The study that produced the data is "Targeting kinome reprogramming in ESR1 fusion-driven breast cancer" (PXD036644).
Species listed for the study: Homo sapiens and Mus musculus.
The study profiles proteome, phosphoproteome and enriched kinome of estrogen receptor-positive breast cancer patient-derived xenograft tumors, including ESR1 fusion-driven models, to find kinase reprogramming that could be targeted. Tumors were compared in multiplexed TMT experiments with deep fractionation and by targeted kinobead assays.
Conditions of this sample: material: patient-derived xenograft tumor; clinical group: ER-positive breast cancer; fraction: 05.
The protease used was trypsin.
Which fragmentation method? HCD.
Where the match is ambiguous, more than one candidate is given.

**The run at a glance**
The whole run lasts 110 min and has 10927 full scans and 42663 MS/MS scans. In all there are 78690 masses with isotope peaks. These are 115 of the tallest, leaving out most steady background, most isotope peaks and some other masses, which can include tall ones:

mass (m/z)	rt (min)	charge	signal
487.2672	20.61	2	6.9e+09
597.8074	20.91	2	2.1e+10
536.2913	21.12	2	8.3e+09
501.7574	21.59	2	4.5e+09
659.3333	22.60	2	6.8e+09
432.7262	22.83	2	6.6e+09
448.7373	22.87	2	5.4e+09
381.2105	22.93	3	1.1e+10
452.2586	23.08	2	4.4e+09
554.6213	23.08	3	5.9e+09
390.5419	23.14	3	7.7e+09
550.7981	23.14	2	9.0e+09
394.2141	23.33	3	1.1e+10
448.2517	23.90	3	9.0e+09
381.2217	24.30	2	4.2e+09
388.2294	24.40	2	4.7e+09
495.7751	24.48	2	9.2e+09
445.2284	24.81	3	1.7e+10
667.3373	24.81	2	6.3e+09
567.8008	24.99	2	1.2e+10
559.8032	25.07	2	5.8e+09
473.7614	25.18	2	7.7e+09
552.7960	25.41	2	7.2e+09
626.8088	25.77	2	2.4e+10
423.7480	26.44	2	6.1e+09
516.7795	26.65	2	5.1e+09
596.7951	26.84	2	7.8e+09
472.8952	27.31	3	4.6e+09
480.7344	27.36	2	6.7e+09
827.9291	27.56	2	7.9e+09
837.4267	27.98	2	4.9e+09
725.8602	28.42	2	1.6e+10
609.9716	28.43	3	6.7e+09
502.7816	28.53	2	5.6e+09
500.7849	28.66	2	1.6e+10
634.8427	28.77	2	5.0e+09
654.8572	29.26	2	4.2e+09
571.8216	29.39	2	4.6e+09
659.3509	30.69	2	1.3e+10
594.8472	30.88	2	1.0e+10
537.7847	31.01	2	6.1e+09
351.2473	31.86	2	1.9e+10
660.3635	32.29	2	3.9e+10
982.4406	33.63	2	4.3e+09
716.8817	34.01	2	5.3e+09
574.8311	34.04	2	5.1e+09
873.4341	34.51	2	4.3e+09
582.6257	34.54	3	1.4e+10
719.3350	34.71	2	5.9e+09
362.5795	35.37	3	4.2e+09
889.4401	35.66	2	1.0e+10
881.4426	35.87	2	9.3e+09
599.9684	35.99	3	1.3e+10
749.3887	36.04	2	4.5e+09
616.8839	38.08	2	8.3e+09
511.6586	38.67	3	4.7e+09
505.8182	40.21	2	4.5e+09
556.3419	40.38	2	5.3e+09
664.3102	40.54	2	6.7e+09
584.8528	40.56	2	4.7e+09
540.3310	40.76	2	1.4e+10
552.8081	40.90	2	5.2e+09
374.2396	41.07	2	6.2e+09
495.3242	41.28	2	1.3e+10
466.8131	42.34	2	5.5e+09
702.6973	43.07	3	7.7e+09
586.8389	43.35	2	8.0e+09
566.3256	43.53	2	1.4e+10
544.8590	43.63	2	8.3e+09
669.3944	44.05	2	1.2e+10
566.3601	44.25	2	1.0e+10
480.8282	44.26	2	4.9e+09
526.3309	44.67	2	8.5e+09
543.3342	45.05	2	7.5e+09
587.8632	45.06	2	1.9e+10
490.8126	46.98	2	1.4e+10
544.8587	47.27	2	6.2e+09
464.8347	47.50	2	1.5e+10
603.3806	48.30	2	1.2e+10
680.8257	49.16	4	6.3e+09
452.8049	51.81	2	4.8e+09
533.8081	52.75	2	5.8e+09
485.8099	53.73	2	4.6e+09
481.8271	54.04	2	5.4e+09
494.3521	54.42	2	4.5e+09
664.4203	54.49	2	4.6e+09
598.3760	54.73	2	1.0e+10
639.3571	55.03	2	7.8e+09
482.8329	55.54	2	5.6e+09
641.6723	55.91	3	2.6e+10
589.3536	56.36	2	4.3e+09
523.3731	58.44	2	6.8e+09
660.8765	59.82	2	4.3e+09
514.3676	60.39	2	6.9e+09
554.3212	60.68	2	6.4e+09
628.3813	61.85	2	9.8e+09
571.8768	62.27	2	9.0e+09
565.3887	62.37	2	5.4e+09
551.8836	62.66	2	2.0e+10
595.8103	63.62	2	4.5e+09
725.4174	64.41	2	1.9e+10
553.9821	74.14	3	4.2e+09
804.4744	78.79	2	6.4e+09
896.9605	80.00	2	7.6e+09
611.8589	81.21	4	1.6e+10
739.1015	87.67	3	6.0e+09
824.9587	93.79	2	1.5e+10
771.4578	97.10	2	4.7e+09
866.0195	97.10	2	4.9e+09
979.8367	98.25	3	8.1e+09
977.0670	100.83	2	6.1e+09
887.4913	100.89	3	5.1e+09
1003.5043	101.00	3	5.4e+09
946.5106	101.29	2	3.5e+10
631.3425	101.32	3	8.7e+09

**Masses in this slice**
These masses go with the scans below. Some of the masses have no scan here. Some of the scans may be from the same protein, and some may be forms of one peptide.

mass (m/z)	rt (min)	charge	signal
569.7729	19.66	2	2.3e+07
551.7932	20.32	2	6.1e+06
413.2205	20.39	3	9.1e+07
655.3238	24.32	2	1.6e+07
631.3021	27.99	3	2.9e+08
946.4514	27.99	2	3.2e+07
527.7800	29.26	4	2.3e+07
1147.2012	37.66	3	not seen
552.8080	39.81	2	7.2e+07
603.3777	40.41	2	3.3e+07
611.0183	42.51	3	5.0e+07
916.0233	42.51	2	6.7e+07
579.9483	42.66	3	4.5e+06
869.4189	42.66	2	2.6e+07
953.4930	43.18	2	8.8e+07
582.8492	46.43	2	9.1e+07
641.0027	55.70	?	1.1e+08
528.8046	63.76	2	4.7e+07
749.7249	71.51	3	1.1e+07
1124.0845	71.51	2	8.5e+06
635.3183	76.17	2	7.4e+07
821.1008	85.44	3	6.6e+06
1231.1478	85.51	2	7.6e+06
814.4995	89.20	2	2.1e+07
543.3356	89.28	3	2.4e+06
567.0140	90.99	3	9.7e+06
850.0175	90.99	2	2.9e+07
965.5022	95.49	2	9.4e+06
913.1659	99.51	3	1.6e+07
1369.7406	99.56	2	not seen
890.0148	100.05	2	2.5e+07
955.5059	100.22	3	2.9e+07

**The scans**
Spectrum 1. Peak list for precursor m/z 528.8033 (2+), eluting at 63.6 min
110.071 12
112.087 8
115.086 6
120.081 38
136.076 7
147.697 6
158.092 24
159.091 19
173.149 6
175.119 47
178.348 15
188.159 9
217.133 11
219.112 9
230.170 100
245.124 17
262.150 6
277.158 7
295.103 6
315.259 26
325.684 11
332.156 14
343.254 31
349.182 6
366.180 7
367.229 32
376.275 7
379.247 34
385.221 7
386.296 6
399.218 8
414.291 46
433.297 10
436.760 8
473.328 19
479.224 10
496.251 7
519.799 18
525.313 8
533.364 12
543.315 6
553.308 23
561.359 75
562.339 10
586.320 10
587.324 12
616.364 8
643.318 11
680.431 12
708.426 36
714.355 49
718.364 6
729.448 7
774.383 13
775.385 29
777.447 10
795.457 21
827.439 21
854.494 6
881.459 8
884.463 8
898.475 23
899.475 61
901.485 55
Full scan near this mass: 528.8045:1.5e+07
Fragment assignments: y1 +R at 175.119; y2 +S at 262.150; y3 +S at 349.182; y4 +F at 496.251; y5 +F at 643.318; y6 +A at 714.355; b1 +(+229.16)-I at 343.254; b2 +A at 414.291; b3 +F at 561.359; b4 +F at 708.426; b5 +S at 795.457; y1-NH3 at 158.092; y2-NH3 at 245.124; y3-NH3 at 332.156; y4-NH3 at 479.224; b5-H2O at 777.447; a1 at 315.259; a2 at 386.296; a3 at 533.364; a4 at 680.431; prec-H2O²⁺ at 519.799; int(AF) at 219.112; int(AFF) at 366.180; Imm-R-NH3 at 112.087; Imm-F at 120.081; tag ion at 230.170
Sequences that fit:
1. (+229.16)-IAFFSSR, probability 0.99
Source protein: Histone-lysine N-methyltransferase EHMT2 (EHMT2, Q96KQ7)

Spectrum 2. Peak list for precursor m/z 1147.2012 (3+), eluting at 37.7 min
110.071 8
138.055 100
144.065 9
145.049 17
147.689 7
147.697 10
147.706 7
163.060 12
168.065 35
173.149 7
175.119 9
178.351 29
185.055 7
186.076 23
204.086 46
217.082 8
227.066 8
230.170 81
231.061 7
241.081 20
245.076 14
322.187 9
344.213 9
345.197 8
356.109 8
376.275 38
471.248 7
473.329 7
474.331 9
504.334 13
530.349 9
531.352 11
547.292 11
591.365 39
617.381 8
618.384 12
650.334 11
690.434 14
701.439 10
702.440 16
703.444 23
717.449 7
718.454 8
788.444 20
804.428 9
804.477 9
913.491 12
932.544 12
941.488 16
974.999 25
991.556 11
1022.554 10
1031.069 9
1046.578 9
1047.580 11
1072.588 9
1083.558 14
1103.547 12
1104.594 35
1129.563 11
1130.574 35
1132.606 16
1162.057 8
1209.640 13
Fragment assignments: no assignments
Sequences that fit: unassigned

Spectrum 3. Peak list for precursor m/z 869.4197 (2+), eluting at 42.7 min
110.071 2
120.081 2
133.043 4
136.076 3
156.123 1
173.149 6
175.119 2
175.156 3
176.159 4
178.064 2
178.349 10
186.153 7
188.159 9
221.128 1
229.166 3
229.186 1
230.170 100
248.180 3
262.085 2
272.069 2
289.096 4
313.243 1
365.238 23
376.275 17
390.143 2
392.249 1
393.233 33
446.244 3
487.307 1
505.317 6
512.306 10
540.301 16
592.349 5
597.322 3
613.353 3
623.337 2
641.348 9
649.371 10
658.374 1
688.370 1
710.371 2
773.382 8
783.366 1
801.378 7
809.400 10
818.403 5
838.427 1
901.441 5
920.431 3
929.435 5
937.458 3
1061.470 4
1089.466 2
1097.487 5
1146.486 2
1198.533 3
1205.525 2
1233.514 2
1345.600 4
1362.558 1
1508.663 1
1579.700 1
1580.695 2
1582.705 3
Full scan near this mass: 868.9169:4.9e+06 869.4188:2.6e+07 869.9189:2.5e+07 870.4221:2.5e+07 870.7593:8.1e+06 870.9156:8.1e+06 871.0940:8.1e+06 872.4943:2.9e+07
Fragment assignments: y1 +K(+229.16) at 376.275; y2 +E at 505.317; y3 +S at 592.349; y4 +G at 649.371; y5 +C(+57.02) at 809.400; y6 +Q at 937.458; y7 +C(+57.02) at 1097.487; y8 +T at 1198.533; y9 +F at 1345.600; b1 +(+229.16)-Y at 393.233; b2 +F at 540.301; b3 +T at 641.348; b4 +C(+57.02) at 801.378; b5 +Q at 929.435; b6 +C(+57.02) at 1089.466; b7 +G at 1146.486; b8 +S at 1233.514; b9 +E at 1362.558; y2-H2O at 487.307; y6-NH3 at 920.431; b3-H2O at 623.337; b4-H2O at 783.366; a1 at 365.238; a2 at 512.306; a3 at 613.353; a4 at 773.382; a5 at 901.441; a6 at 1061.470; a8 at 1205.525; int(TC(+57.02)) at 262.085; int(C(+57.02)Q) at 289.096; int(TC(+57.02)Q) at 390.143; Imm-F at 120.081; Imm-C(cam) at 133.043; Imm-Y at 136.076; tag ion at 230.170
Sequences that fit:
1. (+229.16)-YFTC(+57.02)QC(+57.02)GSEK(+229.16), probability 0.99
Source protein: Histone-lysine N-methyltransferase EHMT2 (EHMT2, Q96KQ7)

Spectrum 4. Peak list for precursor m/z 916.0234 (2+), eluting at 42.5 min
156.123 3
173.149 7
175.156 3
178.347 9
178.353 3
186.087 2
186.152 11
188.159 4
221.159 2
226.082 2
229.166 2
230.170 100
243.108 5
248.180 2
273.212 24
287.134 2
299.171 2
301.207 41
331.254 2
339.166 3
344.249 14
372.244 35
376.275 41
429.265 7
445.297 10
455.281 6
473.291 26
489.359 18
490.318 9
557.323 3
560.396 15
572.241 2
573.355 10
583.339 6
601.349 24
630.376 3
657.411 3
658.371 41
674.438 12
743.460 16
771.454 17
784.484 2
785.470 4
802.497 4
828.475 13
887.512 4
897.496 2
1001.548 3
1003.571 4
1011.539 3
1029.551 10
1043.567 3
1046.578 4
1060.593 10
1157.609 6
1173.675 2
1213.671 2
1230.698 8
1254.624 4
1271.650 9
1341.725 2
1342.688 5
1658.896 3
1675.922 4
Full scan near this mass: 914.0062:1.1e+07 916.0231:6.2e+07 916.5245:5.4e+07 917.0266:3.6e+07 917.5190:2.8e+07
Fragment assignments: y1 +K(+229.16) at 376.275; y2 +L at 489.359; y3 +A at 560.396; y4 +N at 674.438; y5 +Q at 802.497; y7 +SN at 1003.571; y8 +G at 1060.593; y9 +L at 1173.675; y10 +G at 1230.698; b1 +(+229.16)-A at 301.207; b2 +A at 372.244; b3 +T at 473.291; b4 +Q at 601.349; b5 +G at 658.371; b6 +L at 771.454; b7 +G at 828.475; b9 +SN at 1029.551; b10 +Q at 1157.609; b11 +N at 1271.650; b12 +A at 1342.688; y4-NH3 at 657.411; y5-NH3 at 785.470; y8-NH3 at 1043.567; y10-NH3 at 1213.671; y11-NH3 at 1341.725; b3-H2O at 455.281; b4-H2O at 583.339; b8-H2O at 897.496; b9-H2O at 1011.539; b11-NH3 at 1254.624; a1 at 273.212; a2 at 344.249; a3 at 445.297; a4 at 573.355; a5 at 630.376; a6 at 743.460; int(QG) at 186.087; int(NQ) at 243.108; int(TQG) at 287.134; int(QGL) at 299.171; tag ion at 230.170
Sequences that fit:
1. (+229.16)-AATQGLGSNQNALK(+229.16), probability 0.99
Source protein: Calpain-8 (CAPN8, A6NHC0)

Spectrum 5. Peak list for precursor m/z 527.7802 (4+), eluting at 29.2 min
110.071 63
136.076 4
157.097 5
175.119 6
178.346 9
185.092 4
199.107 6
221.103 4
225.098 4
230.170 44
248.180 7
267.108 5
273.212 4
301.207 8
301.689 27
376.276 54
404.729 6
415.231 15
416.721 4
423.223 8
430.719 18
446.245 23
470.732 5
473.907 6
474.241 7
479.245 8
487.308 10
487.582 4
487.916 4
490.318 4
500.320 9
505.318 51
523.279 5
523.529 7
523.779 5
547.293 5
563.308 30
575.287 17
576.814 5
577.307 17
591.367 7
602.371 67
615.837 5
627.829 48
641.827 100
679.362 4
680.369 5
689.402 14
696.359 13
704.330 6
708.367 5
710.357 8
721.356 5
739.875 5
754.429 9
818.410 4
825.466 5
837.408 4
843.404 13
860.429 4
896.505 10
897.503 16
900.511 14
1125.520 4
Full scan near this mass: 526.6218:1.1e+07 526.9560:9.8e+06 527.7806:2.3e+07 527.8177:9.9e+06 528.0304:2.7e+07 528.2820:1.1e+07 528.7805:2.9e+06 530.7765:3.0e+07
Fragment assignments: y1 +K(+229.16) at 376.276; y2 +E at 505.318; y3 +P at 602.371; y3²⁺ at 301.689; y4 +S at 689.402; b2 +(+229.16)-TD at 446.245; b3 +E at 575.287; b4 +E at 704.330; b5 +R at 860.429; b5²⁺ at 430.719; b6²⁺ +P at 479.245; b8²⁺ +PV at 577.307; b9²⁺ +E at 641.827; b10²⁺ +H at 710.357; b10³⁺ at 473.907; y2-H2O at 487.308; y5-H2O²⁺ at 404.729; y9-H2O²⁺ at 615.837; b5-NH3 at 843.404; b6-NH3²⁺ at 470.732; a3 at 547.293; prec-H2O⁴⁺ at 523.279; prec-NH3⁴⁺ at 523.529; int(SP-CO) at 157.097; int(SP) at 185.092; int(HS) at 225.098; int(EH) at 267.108; int(PPVE) at 423.223; Imm-H at 110.071; tag ion at 230.170; b10³⁺ M+1 at 474.241; prec-NH3⁴⁺ M+1 at 523.779
Sequences that fit:
1. (+229.16)-TDEERPPVEHSPEK(+229.16), probability 0.99
Source protein: Transcription elongation factor A protein-like 1 (TCEAL1, Q15170)

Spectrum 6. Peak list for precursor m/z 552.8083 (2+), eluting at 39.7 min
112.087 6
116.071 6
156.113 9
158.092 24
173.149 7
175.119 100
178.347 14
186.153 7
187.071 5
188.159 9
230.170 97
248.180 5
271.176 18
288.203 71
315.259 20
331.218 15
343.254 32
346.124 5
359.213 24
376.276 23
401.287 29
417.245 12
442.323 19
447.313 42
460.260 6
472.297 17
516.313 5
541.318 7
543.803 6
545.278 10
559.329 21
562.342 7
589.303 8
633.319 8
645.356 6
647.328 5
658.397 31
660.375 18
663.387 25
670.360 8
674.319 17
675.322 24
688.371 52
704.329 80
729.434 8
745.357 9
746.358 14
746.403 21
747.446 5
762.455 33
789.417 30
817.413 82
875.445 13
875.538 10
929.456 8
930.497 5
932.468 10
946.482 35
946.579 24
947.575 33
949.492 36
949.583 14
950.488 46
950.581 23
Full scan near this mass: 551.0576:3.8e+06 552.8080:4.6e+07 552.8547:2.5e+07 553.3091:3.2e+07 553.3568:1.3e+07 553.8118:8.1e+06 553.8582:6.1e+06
Fragment assignments: y1 +R at 175.119; y2 +L at 288.203; y3 +I at 401.287; y4 +D at 516.313; y5 +E at 645.356; b1 +(+229.16)-T at 331.218; b2 +E at 460.260; b3 +E at 589.303; b4 +D at 704.329; b5 +I at 817.413; b6 +L at 930.497; y1-NH3 at 158.092; y2-NH3 at 271.176; a5 at 789.417; prec-H2O²⁺ at 543.803; Imm-R-NH3 at 112.087; tag ion at 230.170
Sequences that fit:
1. (+229.16)-TEEDILR, probability 0.80
2. (+229.16)-ETELDIR, probability 0.10
The evidence is split between these peptides.
Source protein: AP-1 complex-associated regulatory protein (AP1AR, Q63HQ0), if the peptide is right
Likely interfering peptide: (+229.16)-ELSEELR/2 at m/z 552.81, with y3 at 417.245; b2 at 472.297; b3 at 559.329; y5 at 633.319; b4 at 688.371; y6 at 746.403

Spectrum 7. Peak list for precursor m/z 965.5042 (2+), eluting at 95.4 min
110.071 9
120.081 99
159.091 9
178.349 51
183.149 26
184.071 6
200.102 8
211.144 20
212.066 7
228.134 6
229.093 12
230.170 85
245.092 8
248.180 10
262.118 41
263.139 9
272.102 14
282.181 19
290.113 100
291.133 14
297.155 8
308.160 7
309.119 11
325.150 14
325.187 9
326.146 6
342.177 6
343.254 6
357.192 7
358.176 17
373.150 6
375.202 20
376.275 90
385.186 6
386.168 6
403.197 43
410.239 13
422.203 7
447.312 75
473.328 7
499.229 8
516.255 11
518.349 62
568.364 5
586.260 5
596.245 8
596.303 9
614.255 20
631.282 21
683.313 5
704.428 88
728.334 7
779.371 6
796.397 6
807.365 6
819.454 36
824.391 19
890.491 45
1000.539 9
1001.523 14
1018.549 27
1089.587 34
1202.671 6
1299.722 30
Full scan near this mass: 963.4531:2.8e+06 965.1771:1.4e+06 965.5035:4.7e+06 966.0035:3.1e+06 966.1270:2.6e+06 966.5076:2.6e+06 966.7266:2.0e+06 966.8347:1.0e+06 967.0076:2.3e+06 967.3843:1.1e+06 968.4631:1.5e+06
Fragment assignments: no assignments
Sequences that fit: no reliable match

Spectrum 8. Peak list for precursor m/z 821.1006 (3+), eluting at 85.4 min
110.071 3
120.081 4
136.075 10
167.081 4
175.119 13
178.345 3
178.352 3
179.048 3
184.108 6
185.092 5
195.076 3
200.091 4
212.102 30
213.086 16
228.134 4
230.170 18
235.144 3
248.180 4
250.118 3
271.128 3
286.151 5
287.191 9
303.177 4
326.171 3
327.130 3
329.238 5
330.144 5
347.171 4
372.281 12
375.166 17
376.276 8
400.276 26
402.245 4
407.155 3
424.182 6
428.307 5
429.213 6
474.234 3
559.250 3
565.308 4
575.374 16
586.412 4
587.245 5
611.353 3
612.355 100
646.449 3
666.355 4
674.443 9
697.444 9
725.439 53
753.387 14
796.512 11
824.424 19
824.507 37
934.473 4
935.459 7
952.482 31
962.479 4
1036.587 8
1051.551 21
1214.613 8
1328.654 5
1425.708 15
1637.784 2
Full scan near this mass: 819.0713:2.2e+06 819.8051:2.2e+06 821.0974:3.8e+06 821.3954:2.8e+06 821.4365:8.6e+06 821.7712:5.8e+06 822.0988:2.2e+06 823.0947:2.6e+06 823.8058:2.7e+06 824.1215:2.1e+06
Fragment assignments: y1 +R at 175.119; y2 +Q at 303.177; y3 +V at 402.245; y4 +Y at 565.308; y5 +T at 666.355; y6 +S at 753.387; y7 +A at 824.424; y8 +Q at 952.482; y9 +V at 1051.551; y10 +Y at 1214.613; y11 +N at 1328.654; y12 +P at 1425.708; y14 +PD at 1637.784; b1 +(+229.16)-G at 287.191; b2 +L at 400.276; b4 +PD at 612.355; b5 +L at 725.439; b6 +V at 824.507; b8 +PD at 1036.587; y2-NH3 at 286.151; y8-H2O at 934.473; y8-NH3 at 935.459; a2 at 372.281; a5 at 697.444; a6 at 796.512; int(PN-CO) at 184.108; int(PD-CO) at 185.092; int(PN) at 212.102; int(PD) at 213.086; int(VQ) at 228.134; int(LPD) at 326.171; int(DPN) at 327.130; int(PNY) at 375.166; int(PDPN) at 424.182; int(PNYV) at 474.234; int(PDPNY) at 587.245; Imm-Y at 136.075; tag ion at 230.170
Sequences that fit:
1. (+229.16)-GLPDLVPDPNYVQASTYVQR, probability 0.99
Source protein: Lysyl oxidase homolog 1 (Loxl1, P97873, Mus musculus)

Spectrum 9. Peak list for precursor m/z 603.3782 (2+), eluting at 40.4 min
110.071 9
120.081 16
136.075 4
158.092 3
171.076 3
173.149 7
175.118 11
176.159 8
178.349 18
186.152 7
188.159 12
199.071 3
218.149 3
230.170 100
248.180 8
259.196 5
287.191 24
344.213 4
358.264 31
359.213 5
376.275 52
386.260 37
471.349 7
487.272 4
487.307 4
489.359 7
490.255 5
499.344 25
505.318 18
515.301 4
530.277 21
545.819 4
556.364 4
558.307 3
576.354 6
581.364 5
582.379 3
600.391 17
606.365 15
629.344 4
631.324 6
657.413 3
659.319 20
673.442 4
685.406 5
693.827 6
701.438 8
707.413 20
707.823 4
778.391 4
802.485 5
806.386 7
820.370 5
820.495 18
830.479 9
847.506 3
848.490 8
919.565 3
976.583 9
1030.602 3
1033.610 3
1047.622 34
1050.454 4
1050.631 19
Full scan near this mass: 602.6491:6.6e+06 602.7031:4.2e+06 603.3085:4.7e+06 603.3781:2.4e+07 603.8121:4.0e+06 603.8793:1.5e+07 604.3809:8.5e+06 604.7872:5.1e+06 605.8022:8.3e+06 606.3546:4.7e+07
Fragment assignments: y1 +K(+229.16) at 376.275; y2 +E at 505.318; y3 +T at 606.365; y4 +T at 707.413; y5 +L at 820.495; y6 +V at 919.565; b1 +(+229.16)-G at 287.191; b2 +V at 386.260; b3 +L at 499.344; b4 +T at 600.391; b5 +T at 701.438; b6 +E at 830.479; y2-H2O at 487.307; y5-H2O at 802.485; b4-H2O at 582.379; a1 at 259.196; a2 at 358.264; a3 at 471.349; a5 at 673.442; tag ion at 230.170
Sequences that fit:
1. (+229.16)-GVLTTEK(+229.16), probability 0.99
Source protein: Golgi phosphoprotein 3 (GOLPH3, Q9H4A6)

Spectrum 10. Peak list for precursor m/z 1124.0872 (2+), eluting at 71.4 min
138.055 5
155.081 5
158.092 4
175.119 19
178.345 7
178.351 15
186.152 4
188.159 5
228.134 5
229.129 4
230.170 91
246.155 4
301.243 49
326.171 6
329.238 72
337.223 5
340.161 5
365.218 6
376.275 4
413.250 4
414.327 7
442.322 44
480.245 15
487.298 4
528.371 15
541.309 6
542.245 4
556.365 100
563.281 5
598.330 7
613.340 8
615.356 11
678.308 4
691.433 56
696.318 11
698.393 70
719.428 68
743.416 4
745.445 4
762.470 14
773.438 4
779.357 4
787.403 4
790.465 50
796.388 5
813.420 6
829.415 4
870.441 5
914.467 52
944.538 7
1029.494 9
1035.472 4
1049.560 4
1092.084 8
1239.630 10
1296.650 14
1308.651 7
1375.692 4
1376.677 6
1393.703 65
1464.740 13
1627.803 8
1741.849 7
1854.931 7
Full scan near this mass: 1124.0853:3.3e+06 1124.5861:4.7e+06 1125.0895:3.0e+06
Fragment assignments: y1 +R at 175.119; y2 +A at 246.155; y4 +QL at 487.298; y5 +Q at 615.356; b1 +(+229.16)-V at 329.238; b2 +L at 442.322; b3 +N at 556.365; b4 +Y at 719.428; b5 +A at 790.465; b7 +PG at 944.538; y1-NH3 at 158.092; y2-NH3 at 229.129; y5-NH3 at 598.330; y6-CH4SO at 698.393; y7-CH4SO at 813.420; y8-CH4SO at 914.467; y9-CH4SO at 1029.494; y11-CH4SO at 1239.630; y12-CH4SO at 1296.650; y13-CH4SO at 1393.703; y14-CH4SO at 1464.740; y15-CH4SO at 1627.803; y16-CH4SO at 1741.849; y17-CH4SO at 1854.931; b5-NH3 at 773.438; a1 at 301.243; a2 at 414.327; a3 at 528.371; a4 at 691.433; a5 at 762.470; prec-CH4SO²⁺ at 1092.084; int(PG) at 155.081; int(LN) at 228.134; int(PLD) at 326.171; int(PGPL) at 365.218; int(PGPLD) at 480.245; int(PLDTD) at 542.245; tag ion at 230.170
Sequences that fit:
1. (+229.16)-VLNYAPGPLDTDM(+15.99)QQLAR, probability 0.99
Source protein: Sepiapterin reductase (SPR, P35270)

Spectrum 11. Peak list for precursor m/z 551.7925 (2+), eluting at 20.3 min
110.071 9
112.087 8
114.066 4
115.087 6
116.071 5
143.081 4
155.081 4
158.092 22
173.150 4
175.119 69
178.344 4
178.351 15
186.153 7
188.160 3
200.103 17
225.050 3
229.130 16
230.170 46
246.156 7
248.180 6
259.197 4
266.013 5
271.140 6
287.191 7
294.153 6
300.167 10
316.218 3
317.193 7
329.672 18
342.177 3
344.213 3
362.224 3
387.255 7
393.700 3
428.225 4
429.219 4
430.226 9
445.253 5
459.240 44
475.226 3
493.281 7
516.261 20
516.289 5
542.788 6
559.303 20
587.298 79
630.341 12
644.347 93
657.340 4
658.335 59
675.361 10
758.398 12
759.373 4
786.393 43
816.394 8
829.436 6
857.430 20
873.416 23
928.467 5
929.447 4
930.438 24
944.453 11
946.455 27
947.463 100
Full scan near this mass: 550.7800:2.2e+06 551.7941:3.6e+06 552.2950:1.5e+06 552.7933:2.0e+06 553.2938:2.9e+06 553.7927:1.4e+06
Fragment assignments: y1 +R at 175.119; y2 +A at 246.156; y3 +A at 317.193; y4 +Q at 445.253; y5 +A at 516.289; y7 +GA at 644.347; y8 +D at 759.373; y9 +G at 816.394; b1 +(+229.16)-G at 287.191; b2 +G at 344.213; b3 +D at 459.240; b4 +G at 516.261; b5 +A at 587.298; b6 +A at 658.335; b7 +Q at 786.393; b8 +A at 857.430; b9 +A at 928.467; y1-NH3 at 158.092; y2-NH3 at 229.130; y3-NH3 at 300.167; y4-NH3 at 428.225; a1 at 259.197; a2 at 316.218; a5 at 559.303; a6 at 630.341; a7 at 758.398; a8 at 829.436; prec-H2O²⁺ at 542.788; int(AA-CO) at 115.087; int(AA) at 143.081; int(AQ) at 200.103; int(AAQ) at 271.140; int(AAQA) at 342.177; Imm-R-NH3 at 112.087; tag ion at 230.170
Sequences that fit:
1. (+229.16)-GGDGAAQAAR, probability 0.99
Source protein: Syncoilin (SYNC, Q9H7C4)

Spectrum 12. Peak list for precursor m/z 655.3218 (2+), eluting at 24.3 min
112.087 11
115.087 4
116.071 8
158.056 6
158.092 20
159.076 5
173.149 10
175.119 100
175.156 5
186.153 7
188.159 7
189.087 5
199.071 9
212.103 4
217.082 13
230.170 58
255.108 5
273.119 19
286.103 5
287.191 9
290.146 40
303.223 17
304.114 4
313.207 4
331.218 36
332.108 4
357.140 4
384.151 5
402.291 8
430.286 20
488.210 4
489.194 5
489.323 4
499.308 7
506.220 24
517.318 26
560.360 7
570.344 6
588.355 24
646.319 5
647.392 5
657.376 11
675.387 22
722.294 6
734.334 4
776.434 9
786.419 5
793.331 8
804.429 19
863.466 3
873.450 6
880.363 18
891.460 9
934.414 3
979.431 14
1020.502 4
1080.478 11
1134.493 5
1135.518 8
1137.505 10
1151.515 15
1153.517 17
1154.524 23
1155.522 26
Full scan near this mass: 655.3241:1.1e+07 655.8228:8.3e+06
Fragment assignments: y1 +R at 175.119; y2 +D at 290.146; y4 +SE at 506.220; y6 +SE at 722.294; y7 +A at 793.331; y8 +S at 880.363; y9 +V at 979.431; b1 +(+229.16)-T at 331.218; b2 +V at 430.286; b3 +S at 517.318; b4 +A at 588.355; b5 +S at 675.387; b6 +E at 804.429; b7 +S at 891.460; b8 +E at 1020.502; y1-NH3 at 158.092; y2-NH3 at 273.119; y4-H2O at 488.210; y4-NH3 at 489.194; b3-H2O at 499.308; b4-H2O at 570.344; b5-H2O at 657.376; b6-H2O at 786.419; b7-H2O at 873.450; a1 at 303.223; a2 at 402.291; a3 at 489.323; a4 at 560.360; a5 at 647.392; a6 at 776.434; a7 at 863.466; prec-H2O²⁺ at 646.319; int(SA) at 159.076; int(SE-CO) at 189.087; int(SE-H2O) at 199.071; int(SE) at 217.082; int(SES-H2O) at 286.103; int(SES) at 304.114; int(SED) at 332.108; Imm-R-NH3 at 112.087; tag ion at 230.170
Sequences that fit:
1. (+229.16)-TVSASESEDR, probability 0.99
Source protein: Cell cycle progression protein 1 (CCPG1, Q9ULG6)

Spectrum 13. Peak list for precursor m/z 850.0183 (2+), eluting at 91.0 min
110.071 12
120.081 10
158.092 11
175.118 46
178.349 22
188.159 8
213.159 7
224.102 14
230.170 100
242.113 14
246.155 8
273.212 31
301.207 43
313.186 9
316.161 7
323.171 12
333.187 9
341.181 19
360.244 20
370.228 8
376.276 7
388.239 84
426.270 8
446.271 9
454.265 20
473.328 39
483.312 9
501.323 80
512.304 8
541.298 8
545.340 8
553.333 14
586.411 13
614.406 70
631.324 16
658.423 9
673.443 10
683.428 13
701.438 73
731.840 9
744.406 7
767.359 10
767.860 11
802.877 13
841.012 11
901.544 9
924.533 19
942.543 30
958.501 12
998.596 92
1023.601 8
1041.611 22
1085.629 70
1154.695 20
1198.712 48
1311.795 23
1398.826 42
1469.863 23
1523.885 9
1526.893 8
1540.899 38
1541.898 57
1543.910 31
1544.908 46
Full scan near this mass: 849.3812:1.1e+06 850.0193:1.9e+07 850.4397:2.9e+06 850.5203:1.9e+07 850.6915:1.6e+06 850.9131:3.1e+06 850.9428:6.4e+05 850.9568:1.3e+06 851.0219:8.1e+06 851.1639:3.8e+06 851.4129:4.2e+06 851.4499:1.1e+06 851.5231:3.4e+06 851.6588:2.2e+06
Fragment assignments: y1 +R at 175.118; y2 +A at 246.155; y3 +S at 333.187; y4 +L at 446.271; y5 +V at 545.340; y6 +L at 658.423; y9 +GSV at 901.544; y10 +P at 998.596; y11 +S at 1085.629; y12 +L at 1198.712; y13 +L at 1311.795; y14 +S at 1398.826; b1 +(+229.16)-A at 301.207; b2 +S at 388.239; b3 +L at 501.323; b4 +L at 614.406; b5 +S at 701.438; b8 +PGS at 942.543; b9 +V at 1041.611; b10 +L at 1154.695; y1-NH3 at 158.092; y3-NH3 at 316.161; b2-H2O at 370.228; b3-H2O at 483.312; b5-H2O at 683.428; b8-H2O at 924.533; b9-H2O at 1023.601; a1 at 273.212; a2 at 360.244; a3 at 473.328; a4 at 586.411; a5 at 673.443; prec-H2O²⁺ at 841.012; int(VL) at 213.159; int(SPG-H2O) at 224.102; int(SPG) at 242.113; int(PGSV) at 341.181; int(PGSVL) at 454.265; int(PGSVLV) at 553.333; tag ion at 230.170
Sequences that fit:
1. (+229.16)-ASLLSPGSVLVLSAR, probability 0.99
Source protein: Sepiapterin reductase (SPR, P35270)

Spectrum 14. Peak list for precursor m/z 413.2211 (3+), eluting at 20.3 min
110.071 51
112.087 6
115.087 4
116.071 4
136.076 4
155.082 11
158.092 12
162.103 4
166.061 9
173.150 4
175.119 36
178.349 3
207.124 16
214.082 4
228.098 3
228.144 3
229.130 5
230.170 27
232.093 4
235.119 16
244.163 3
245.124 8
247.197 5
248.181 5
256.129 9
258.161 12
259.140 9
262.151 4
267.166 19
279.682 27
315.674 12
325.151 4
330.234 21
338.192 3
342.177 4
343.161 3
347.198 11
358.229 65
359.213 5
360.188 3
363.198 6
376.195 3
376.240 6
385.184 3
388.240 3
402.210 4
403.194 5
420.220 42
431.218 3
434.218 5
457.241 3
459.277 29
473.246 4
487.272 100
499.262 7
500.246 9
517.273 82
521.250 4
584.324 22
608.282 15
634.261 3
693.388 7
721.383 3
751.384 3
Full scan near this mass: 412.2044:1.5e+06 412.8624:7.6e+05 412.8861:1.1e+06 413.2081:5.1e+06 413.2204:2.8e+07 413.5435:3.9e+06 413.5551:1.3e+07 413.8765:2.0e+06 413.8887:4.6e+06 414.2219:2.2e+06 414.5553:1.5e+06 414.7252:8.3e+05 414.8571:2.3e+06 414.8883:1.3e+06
Fragment assignments: y1 +R at 175.119; y2 +S at 262.151; y3 +T at 363.198; y4 +G at 420.220; y5 +P at 517.273; y5²⁺ at 259.140; y7 +PH at 751.384; y7²⁺ at 376.195; b1 +(+229.16)-Q at 358.229; b2 +E at 487.272; b3 +P at 584.324; b4 +H at 721.383; y1-NH3 at 158.092; y2-NH3 at 245.124; y4-H2O at 402.210; y4-NH3 at 403.194; y5-H2O at 499.262; y5-NH3 at 500.246; a1 at 330.234; a2 at 459.277; a4 at 693.388; int(PG) at 155.082; int(PH-CO) at 207.124; int(PH) at 235.119; int(PGT) at 256.129; int(PGTS) at 343.161; Imm-H at 110.071; Imm-R-NH3 at 112.087; tag ion at 230.170
Sequences that fit:
1. (+229.16)-QEPHPGTSR, probability 0.99
Source protein: Ribonucleases P/MRP protein subunit POP1 (POP1, Q99575)

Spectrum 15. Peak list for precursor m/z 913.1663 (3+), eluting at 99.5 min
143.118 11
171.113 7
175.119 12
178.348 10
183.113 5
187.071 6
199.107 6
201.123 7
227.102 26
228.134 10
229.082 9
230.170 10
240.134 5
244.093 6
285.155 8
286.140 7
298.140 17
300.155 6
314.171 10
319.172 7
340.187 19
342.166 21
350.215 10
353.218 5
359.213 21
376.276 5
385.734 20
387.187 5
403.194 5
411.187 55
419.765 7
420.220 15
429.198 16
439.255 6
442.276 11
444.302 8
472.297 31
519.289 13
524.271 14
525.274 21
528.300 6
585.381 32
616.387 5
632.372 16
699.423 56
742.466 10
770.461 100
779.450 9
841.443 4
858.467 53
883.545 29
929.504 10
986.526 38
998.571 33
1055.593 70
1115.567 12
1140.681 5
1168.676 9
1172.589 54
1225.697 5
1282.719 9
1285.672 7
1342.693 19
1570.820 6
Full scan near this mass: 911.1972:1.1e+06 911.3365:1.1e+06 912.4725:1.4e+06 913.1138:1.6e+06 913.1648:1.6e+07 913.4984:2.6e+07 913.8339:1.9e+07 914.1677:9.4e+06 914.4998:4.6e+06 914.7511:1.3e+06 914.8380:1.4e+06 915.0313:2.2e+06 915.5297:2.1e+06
Fragment assignments: y1 +R at 175.119; y3 +GS at 319.172; y4 +T at 420.220; y5 +V at 519.289; y6 +I at 632.372; y8 +PE at 858.467; y9 +A at 929.504; y10 +G at 986.526; y11 +E at 1115.567; y12 +G at 1172.589; y13 +I at 1285.672; y14 +G at 1342.693; b1 +(+229.16)-E at 359.213; b2 +I at 472.297; b3 +I at 585.381; b4 +N at 699.423; b5 +A at 770.461; b6 +I at 883.545; b7 +D at 998.571; b8 +G at 1055.593; b9 +I at 1168.676; b10 +G at 1225.697; b11 +G at 1282.719; y4-NH3 at 403.194; y8-NH3 at 841.443; a2 at 444.302; a5 at 742.466; a9 at 1140.681; int(GI-CO) at 143.118; int(GI) at 171.113; int(VT-H2O) at 183.113; int(GE) at 187.071; int(PE-CO) at 199.107; int(VT) at 201.123; int(PE) at 227.102; int(IN) at 228.134; int(GEG) at 244.093; int(GIGG) at 285.155; int(IDG) at 286.140; int(APE) at 298.140; int(AID) at 300.155; int(PEI) at 340.187; int(PEIV) at 439.255; tag ion at 230.170
Sequences that fit:
1. (+229.16)-EIINAIDGIGGLGIGEGAPEIVTGSR, probability 0.99
Source protein: Dynein axonemal assembly factor 10 (DNAAF10, Q96MX6)

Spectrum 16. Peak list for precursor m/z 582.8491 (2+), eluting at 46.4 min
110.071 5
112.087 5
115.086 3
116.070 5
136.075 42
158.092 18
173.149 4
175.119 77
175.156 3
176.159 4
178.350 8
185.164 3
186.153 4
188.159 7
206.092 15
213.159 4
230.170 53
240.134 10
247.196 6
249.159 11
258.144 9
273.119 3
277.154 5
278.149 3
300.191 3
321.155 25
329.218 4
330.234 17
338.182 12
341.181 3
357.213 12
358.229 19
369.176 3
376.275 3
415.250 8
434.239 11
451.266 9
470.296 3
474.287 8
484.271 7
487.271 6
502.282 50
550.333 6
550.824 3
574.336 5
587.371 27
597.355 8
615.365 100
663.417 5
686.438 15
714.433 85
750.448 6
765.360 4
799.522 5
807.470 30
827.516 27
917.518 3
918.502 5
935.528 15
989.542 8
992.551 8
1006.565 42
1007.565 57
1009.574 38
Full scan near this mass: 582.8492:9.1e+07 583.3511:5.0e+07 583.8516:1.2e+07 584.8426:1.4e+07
Fragment assignments: y1 +R at 175.119; y2 +Y at 338.182; y3 +L at 451.266; y4 +V at 550.333; y5 +L at 663.417; y6 +S at 750.448; y7 +G at 807.470; b1 +(+229.16)-Q at 358.229; b2 +G at 415.250; b3 +S at 502.282; b4 +L at 615.365; b5 +V at 714.433; b6 +L at 827.516; y1-NH3 at 158.092; y2-NH3 at 321.155; y3-NH3 at 434.239; b3-H2O at 484.271; b4-H2O at 597.355; a1 at 330.234; a3 at 474.287; a4 at 587.371; a5 at 686.438; a6 at 799.522; prec-NH3²⁺ at 574.336; int(LV-CO) at 185.164; int(LV) at 213.159; int(GSL-H2O) at 240.134; int(LY-CO) at 249.159; int(GSL) at 258.144; int(LY) at 277.154; int(SLV) at 300.191; int(GSLV) at 357.213; Imm-R-NH3 at 112.087; Imm-Y at 136.075; tag ion at 230.170
Sequences that fit:
1. (+229.16)-QGSLVLYR, probability 0.99
Source protein: Ribonucleases P/MRP protein subunit POP1 (POP1, Q99575)

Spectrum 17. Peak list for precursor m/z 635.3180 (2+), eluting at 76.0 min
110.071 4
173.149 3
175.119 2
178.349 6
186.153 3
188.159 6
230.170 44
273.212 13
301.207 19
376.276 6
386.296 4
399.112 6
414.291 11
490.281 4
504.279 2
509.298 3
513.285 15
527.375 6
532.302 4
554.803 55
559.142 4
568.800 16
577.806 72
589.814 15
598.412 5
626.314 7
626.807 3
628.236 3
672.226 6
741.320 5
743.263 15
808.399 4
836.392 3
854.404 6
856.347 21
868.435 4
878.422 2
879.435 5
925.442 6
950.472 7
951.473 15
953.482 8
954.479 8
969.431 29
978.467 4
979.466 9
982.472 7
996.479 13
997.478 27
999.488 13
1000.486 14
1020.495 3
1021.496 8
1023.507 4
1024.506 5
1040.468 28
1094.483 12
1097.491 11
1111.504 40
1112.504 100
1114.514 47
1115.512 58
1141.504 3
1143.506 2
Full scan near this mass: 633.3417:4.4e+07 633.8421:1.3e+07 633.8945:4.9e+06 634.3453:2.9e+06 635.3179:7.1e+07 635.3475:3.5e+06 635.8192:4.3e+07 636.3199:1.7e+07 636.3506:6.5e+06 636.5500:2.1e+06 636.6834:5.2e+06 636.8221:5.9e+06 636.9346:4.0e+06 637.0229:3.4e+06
Fragment assignments: no assignments
Sequences that fit: no reliable match

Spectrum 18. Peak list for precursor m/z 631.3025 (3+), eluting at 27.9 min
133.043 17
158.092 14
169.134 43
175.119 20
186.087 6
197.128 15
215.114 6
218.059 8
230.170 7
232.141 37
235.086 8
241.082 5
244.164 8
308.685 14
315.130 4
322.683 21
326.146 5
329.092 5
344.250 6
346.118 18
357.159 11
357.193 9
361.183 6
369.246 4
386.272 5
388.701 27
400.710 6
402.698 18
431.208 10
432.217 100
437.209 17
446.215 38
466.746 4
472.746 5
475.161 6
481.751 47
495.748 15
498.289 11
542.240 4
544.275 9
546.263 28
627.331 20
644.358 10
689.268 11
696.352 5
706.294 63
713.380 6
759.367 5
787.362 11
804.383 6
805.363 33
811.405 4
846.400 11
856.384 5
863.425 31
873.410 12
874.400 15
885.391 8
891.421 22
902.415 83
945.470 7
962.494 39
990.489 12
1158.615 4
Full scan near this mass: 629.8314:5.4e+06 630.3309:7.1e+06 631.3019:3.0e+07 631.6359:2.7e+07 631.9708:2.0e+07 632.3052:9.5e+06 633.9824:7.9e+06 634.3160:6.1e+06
Fragment assignments: y1 +R at 175.119; y2 +G at 232.141; y3 +E at 361.183; y5 +GQ at 546.263; y6 +C(+57.02) at 706.294; y7 +V at 805.363; y8 +P at 902.415; b1 +(+229.16)-R at 386.272; b3 +EE at 644.358; b3²⁺ at 322.683; b4 +C(+57.02) at 804.383; b4²⁺ at 402.698; b5 +S at 891.421; b5²⁺ at 446.215; b6 +V at 990.489; b6²⁺ at 495.748; b7²⁺ +P at 544.275; y1-NH3 at 158.092; y2-NH3 at 215.114; y6-NH3 at 689.268; y8-NH3 at 885.391; b2-NH3 at 498.289; b3-NH3 at 627.331; b4-NH3 at 787.362; b5-H2O at 873.410; b5-NH3 at 874.400; b5-H2O²⁺ at 437.209; a5 at 863.425; a6 at 962.494; int(VP-CO) at 169.134; int(GQ) at 186.087; int(VP) at 197.128; int(C(+57.02)G) at 218.059; int(GQE) at 315.130; int(C(+57.02)GQ) at 346.118; int(PVC(+57.02)) at 357.159; int(C(+57.02)GQE) at 475.161; int(PVC(+57.02)GQ) at 542.240; Imm-C(cam) at 133.043; tag ion at 230.170
Sequences that fit:
1. (+229.16)-REEC(+57.02)SVPVC(+57.02)GQEGR, probability 0.99
Source protein: Prothrombin (F2, P19221, Mus musculus)

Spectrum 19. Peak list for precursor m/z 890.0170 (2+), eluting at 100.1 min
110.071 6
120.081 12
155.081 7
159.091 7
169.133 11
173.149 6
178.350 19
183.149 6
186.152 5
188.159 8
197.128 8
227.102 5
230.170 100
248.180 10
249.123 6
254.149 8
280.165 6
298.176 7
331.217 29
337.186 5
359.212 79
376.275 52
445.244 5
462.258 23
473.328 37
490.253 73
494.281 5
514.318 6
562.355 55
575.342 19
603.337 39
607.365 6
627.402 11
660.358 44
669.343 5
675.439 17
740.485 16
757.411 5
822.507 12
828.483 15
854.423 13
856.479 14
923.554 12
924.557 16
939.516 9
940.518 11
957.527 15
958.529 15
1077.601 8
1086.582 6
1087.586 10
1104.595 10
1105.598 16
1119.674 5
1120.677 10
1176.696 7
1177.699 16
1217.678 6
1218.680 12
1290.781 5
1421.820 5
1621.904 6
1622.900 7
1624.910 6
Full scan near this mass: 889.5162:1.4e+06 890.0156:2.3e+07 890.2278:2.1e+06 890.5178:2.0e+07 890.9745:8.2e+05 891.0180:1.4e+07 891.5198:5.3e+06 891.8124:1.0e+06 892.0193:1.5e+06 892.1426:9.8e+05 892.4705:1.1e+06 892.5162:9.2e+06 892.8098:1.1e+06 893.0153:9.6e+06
Fragment assignments: y1 +K(+229.16) at 376.275; y2 +W at 562.355; y3 +I at 675.439; y4 +F at 822.507; y5 +T at 923.554; y7 +PV at 1119.674; y8 +G at 1176.696; b1 +(+229.16)-E at 359.212; b2 +M at 490.253; b3 +L at 603.337; b4 +G at 660.358; b5 +P at 757.411; b6 +V at 856.479; b7 +T at 957.527; b8 +F at 1104.595; b9 +I at 1217.678; b7-H2O at 939.516; b8-H2O at 1086.582; a1 at 331.217; a2 at 462.258; a3 at 575.342; a6 at 828.483; int(GP) at 155.081; int(PV-CO) at 169.133; int(PV) at 197.128; int(TF) at 249.123; int(GPV) at 254.149; int(PVT-H2O) at 280.165; int(PVT) at 298.176; int(PVTF) at 445.244; Imm-F at 120.081; Imm-W at 159.091; tag ion at 230.170; b7 M+1 at 958.529
Sequences that fit:
1. (+229.16)-EMLGPVTFIWK(+229.16), probability 0.99
Source protein: Ribonucleases P/MRP protein subunit POP1 (POP1, Q99575)

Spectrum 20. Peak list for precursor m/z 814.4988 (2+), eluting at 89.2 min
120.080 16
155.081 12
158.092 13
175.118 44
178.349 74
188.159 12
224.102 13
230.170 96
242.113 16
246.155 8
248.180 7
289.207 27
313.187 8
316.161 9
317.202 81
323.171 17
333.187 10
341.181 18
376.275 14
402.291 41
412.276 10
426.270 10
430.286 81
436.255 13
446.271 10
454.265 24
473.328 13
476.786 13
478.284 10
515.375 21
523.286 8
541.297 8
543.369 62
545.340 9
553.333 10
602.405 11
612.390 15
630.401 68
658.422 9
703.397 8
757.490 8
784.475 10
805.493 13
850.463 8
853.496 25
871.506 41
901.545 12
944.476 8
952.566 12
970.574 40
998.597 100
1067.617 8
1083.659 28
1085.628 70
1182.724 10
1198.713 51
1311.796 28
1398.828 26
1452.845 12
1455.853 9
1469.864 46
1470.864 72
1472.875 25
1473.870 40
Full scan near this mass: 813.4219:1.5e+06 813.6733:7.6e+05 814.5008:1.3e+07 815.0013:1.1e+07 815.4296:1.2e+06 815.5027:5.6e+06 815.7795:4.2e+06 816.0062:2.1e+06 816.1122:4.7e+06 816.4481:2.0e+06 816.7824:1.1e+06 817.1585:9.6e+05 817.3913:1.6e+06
Against scan 13, this peptide measures about 71.04 Da lighter. Shared peaks include that scan's y4, y5, y6, y9, y10, y11, y12 and y13. Moved by the same mass: that scan's b2 to 317.202 (b1 here), b3 to 430.286 (b2 here), b4 to 543.369 (b3 here), b5 to 630.401 (b4 here), b8 to 871.506 (b7 here).
Fragment assignments: y1 +R at 175.118; y2 +A at 246.155; y3 +S at 333.187; y4 +L at 446.271; y5 +V at 545.340; y6 +L at 658.422; y7 +V at 757.490; y9 +GS at 901.545; y10 +P at 998.597; y11 +S at 1085.628; y12 +L at 1198.713; y13 +L at 1311.796; b1 +(+229.16)-S at 317.202; b2 +L at 430.286; b3 +L at 543.369; b4 +S at 630.401; b6 +PG at 784.475; b7 +S at 871.506; b8 +V at 970.574; b9 +L at 1083.659; b10 +V at 1182.724; y1-NH3 at 158.092; y3-NH3 at 316.161; y11-H2O at 1067.617; b2-H2O at 412.276; b4-H2O at 612.390; b7-H2O at 853.496; b8-H2O at 952.566; a1 at 289.207; a2 at 402.291; a3 at 515.375; a4 at 602.405; prec-H2O²⁺ at 805.493; int(PG) at 155.081; int(SPG-H2O) at 224.102; int(SPG) at 242.113; int(PGSV) at 341.181; int(PGSVL) at 454.265; int(PGSVLV) at 553.333; tag ion at 230.170
Sequences that fit:
1. (+229.16)-SLLSPGSVLVLSAR, probability 0.99
Source protein: Sepiapterin reductase (SPR, P35270)

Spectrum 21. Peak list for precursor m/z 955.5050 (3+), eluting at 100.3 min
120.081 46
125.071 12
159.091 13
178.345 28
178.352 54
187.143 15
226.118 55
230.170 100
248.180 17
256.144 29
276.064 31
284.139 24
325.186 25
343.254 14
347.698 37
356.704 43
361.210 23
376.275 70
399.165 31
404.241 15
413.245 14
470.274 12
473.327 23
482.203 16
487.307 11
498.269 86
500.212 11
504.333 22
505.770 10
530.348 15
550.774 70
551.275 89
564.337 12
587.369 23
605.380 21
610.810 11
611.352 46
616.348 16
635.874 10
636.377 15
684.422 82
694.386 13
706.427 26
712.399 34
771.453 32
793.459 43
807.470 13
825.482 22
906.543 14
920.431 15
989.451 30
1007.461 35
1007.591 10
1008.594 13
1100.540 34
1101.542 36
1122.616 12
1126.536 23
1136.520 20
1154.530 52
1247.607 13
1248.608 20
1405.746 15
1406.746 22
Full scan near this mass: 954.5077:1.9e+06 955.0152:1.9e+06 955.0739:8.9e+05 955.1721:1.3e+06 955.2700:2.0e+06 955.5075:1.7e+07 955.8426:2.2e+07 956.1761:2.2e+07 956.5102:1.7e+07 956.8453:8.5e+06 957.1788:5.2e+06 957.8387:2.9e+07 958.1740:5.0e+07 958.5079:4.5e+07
Fragment assignments: y1 +K(+229.16) at 376.275; y2 +Q at 504.333; y3 +T at 605.380; y4 +T at 706.427; y5 +S at 793.459; y6 +L at 906.543; y7 +T at 1007.591; y8 +D at 1122.616; y10 +PW at 1405.746; b1 +(+229.16)-M at 361.210; b2 +H at 498.269; b3 +I at 611.352; b4 +T at 712.399; b4²⁺ at 356.704; b5 +L at 825.482; b5²⁺ at 413.245; b7 +C(+57.02)D at 1100.540; b7²⁺ at 550.774; b8 +F at 1247.607; y2-NH3 at 487.307; y3-H2O at 587.369; b4-H2O at 694.386; b4-H2O²⁺ at 347.698; b5-H2O at 807.470; b5-H2O²⁺ at 404.241; a2 at 470.274; int(PW-CO) at 256.144; int(C(+57.02)D) at 276.064; int(PW) at 284.139; int(PWD) at 399.165; int(PWDT) at 500.212; Imm-F at 120.081; Imm-W at 159.091; tag ion at 230.170; b7²⁺ M+1 at 551.275; y7 M+1 at 1008.594; b7 M+1 at 1101.542; b8 M+1 at 1248.608; y10 M+1 at 1406.746
Sequences that fit:
1. (+229.16)-MHITLC(+57.02)DFIVPWDTLSTTQK(+229.16), probability 0.99
Source protein: Metalloproteinase inhibitor 2 (TIMP2, P16035)

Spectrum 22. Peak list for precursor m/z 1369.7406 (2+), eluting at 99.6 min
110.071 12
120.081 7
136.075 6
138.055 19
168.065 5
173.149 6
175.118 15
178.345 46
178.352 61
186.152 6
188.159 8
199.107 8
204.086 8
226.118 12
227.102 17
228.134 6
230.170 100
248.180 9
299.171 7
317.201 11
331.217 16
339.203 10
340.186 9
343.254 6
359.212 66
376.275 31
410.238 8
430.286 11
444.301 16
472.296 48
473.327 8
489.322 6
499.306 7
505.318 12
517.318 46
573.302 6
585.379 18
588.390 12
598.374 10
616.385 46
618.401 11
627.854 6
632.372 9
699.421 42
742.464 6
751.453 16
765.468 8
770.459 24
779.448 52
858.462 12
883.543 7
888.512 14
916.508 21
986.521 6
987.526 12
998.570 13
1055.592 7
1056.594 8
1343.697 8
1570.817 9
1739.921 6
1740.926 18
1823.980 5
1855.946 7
Fragment assignments: no assignments
Sequences that fit: no peptide assigned

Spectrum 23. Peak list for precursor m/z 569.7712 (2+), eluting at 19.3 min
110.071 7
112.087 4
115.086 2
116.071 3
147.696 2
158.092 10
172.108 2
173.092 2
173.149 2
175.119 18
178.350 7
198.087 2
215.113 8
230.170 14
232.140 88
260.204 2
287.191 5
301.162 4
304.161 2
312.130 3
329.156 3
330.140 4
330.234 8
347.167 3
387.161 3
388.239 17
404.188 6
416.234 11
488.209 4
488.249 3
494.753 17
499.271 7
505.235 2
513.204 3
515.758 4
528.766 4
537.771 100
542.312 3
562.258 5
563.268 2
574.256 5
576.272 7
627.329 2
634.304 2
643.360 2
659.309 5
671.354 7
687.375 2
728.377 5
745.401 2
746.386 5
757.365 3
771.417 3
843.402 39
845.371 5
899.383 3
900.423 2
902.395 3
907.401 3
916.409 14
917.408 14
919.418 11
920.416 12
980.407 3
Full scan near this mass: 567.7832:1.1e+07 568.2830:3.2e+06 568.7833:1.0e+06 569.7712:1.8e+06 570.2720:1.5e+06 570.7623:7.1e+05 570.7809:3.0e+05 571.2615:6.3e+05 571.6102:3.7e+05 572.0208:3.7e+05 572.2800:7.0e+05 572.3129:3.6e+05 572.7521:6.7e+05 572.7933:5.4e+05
Fragment assignments: y1 +R at 175.119; y2 +G at 232.140; y3 +N(+0.98) at 347.167; y4 +G at 404.188; y5 +T at 505.235; y6 +A at 576.272; b1 +(+229.16)-G at 287.191; b2 +E at 416.234; b3 +M(+15.99) at 563.268; b4 +A at 634.304; b7 +TGN(+0.98) at 907.401; y1-NH3 at 158.092; y2-NH3 at 215.113; y3-H2O at 329.156; y3-NH3 at 330.140; y4-NH3 at 387.161; y5-NH3 at 488.209; y7-CH4SO at 659.309; b3-CH4SO at 499.271; b5-CH4SO at 671.354; b6-CH4SO at 728.377; b7-CH4SO at 843.402; b8-CH4SO at 900.423; a2 at 388.239; prec-CH4SO²⁺ at 537.771; Imm-R-NH3 at 112.087; tag ion at 230.170
Sequences that fit:
1. (+229.16)-GEM(+15.99)ATGN(+0.98)GR, probability 0.99
Source protein: Prefoldin subunit 3 (VBP1, P61758)

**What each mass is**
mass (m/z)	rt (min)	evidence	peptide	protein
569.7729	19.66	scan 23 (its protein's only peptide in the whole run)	(+229.16)-GEM(+15.99)ATGN(+0.98)GR	VBP1 (rests on one peptide)
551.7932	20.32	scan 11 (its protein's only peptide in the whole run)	(+229.16)-GGDGAAQAAR	SYNC (rests on one peptide)
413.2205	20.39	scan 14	(+229.16)-QEPHPGTSR	POP1
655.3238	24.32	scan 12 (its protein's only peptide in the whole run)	(+229.16)-TVSASESEDR	CCPG1 (rests on one peptide)
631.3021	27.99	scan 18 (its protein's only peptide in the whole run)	(+229.16)-REEC(+57.02)SVPVC(+57.02)GQEGR	F2 (rests on one peptide)
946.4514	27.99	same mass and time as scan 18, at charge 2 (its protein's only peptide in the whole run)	(+229.16)-REEC(+57.02)SVPVC(+57.02)GQEGR	F2 (rests on one peptide)
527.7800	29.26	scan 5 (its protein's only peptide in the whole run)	(+229.16)-TDEERPPVEHSPEK(+229.16)	TCEAL1 (rests on one peptide)
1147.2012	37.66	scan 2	unassigned	-
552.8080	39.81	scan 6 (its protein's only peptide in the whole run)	(+229.16)-TEEDILR (uncertain)	AP1AR, if the peptide is right (rests on one peptide)
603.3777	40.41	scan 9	(+229.16)-GVLTTEK(+229.16)	GOLPH3
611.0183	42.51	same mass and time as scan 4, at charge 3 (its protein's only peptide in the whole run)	(+229.16)-AATQGLGSNQNALK(+229.16)	CAPN8 (rests on one peptide)
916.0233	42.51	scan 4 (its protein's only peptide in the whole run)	(+229.16)-AATQGLGSNQNALK(+229.16)	CAPN8 (rests on one peptide)
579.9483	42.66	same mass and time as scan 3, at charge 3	(+229.16)-YFTC(+57.02)QC(+57.02)GSEK(+229.16)	EHMT2
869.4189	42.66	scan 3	(+229.16)-YFTC(+57.02)QC(+57.02)GSEK(+229.16)	EHMT2
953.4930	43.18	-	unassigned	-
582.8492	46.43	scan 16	(+229.16)-QGSLVLYR	POP1
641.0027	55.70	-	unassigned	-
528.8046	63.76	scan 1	(+229.16)-IAFFSSR	EHMT2
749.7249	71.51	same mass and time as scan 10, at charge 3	(+229.16)-VLNYAPGPLDTDM(+15.99)QQLAR	SPR
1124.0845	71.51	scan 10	(+229.16)-VLNYAPGPLDTDM(+15.99)QQLAR	SPR
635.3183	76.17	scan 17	unassigned	-
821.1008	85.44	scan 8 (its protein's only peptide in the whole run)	(+229.16)-GLPDLVPDPNYVQASTYVQR	Loxl1 (rests on one peptide)
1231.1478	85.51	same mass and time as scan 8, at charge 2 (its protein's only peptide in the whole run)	(+229.16)-GLPDLVPDPNYVQASTYVQR	Loxl1 (rests on one peptide)
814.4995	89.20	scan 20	(+229.16)-SLLSPGSVLVLSAR	SPR
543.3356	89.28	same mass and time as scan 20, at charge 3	(+229.16)-SLLSPGSVLVLSAR	SPR
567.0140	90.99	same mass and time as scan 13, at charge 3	(+229.16)-ASLLSPGSVLVLSAR	SPR
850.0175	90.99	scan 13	(+229.16)-ASLLSPGSVLVLSAR	SPR
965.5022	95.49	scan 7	unassigned	-
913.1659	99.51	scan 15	(+229.16)-EIINAIDGIGGLGIGEGAPEIVTGSR	DNAAF10
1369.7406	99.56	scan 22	unassigned	-
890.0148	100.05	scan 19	(+229.16)-EMLGPVTFIWK(+229.16)	POP1
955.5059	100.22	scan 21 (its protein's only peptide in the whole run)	(+229.16)-MHITLC(+57.02)DFIVPWDTLSTTQK(+229.16)	TIMP2 (rests on one peptide)

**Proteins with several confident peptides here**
- Scans 1 and 3: 2 peptides of Histone-lysine N-methyltransferase EHMT2 (EHMT2, Q96KQ7). These scans cover residues 1136-1142 and 1165-1174 of its 1210 residues.
- Scans 10, 13 and 20: 3 peptides of Sepiapterin reductase (SPR, P35270). These scans cover residues 28-42 and 193-210 of its 261 residues.
- Scans 14, 16 and 19: 3 peptides of Ribonucleases P/MRP protein subunit POP1 (POP1, Q99575). These scans cover residues 47-55, 289-296 and 303-313 of its 1024 residues.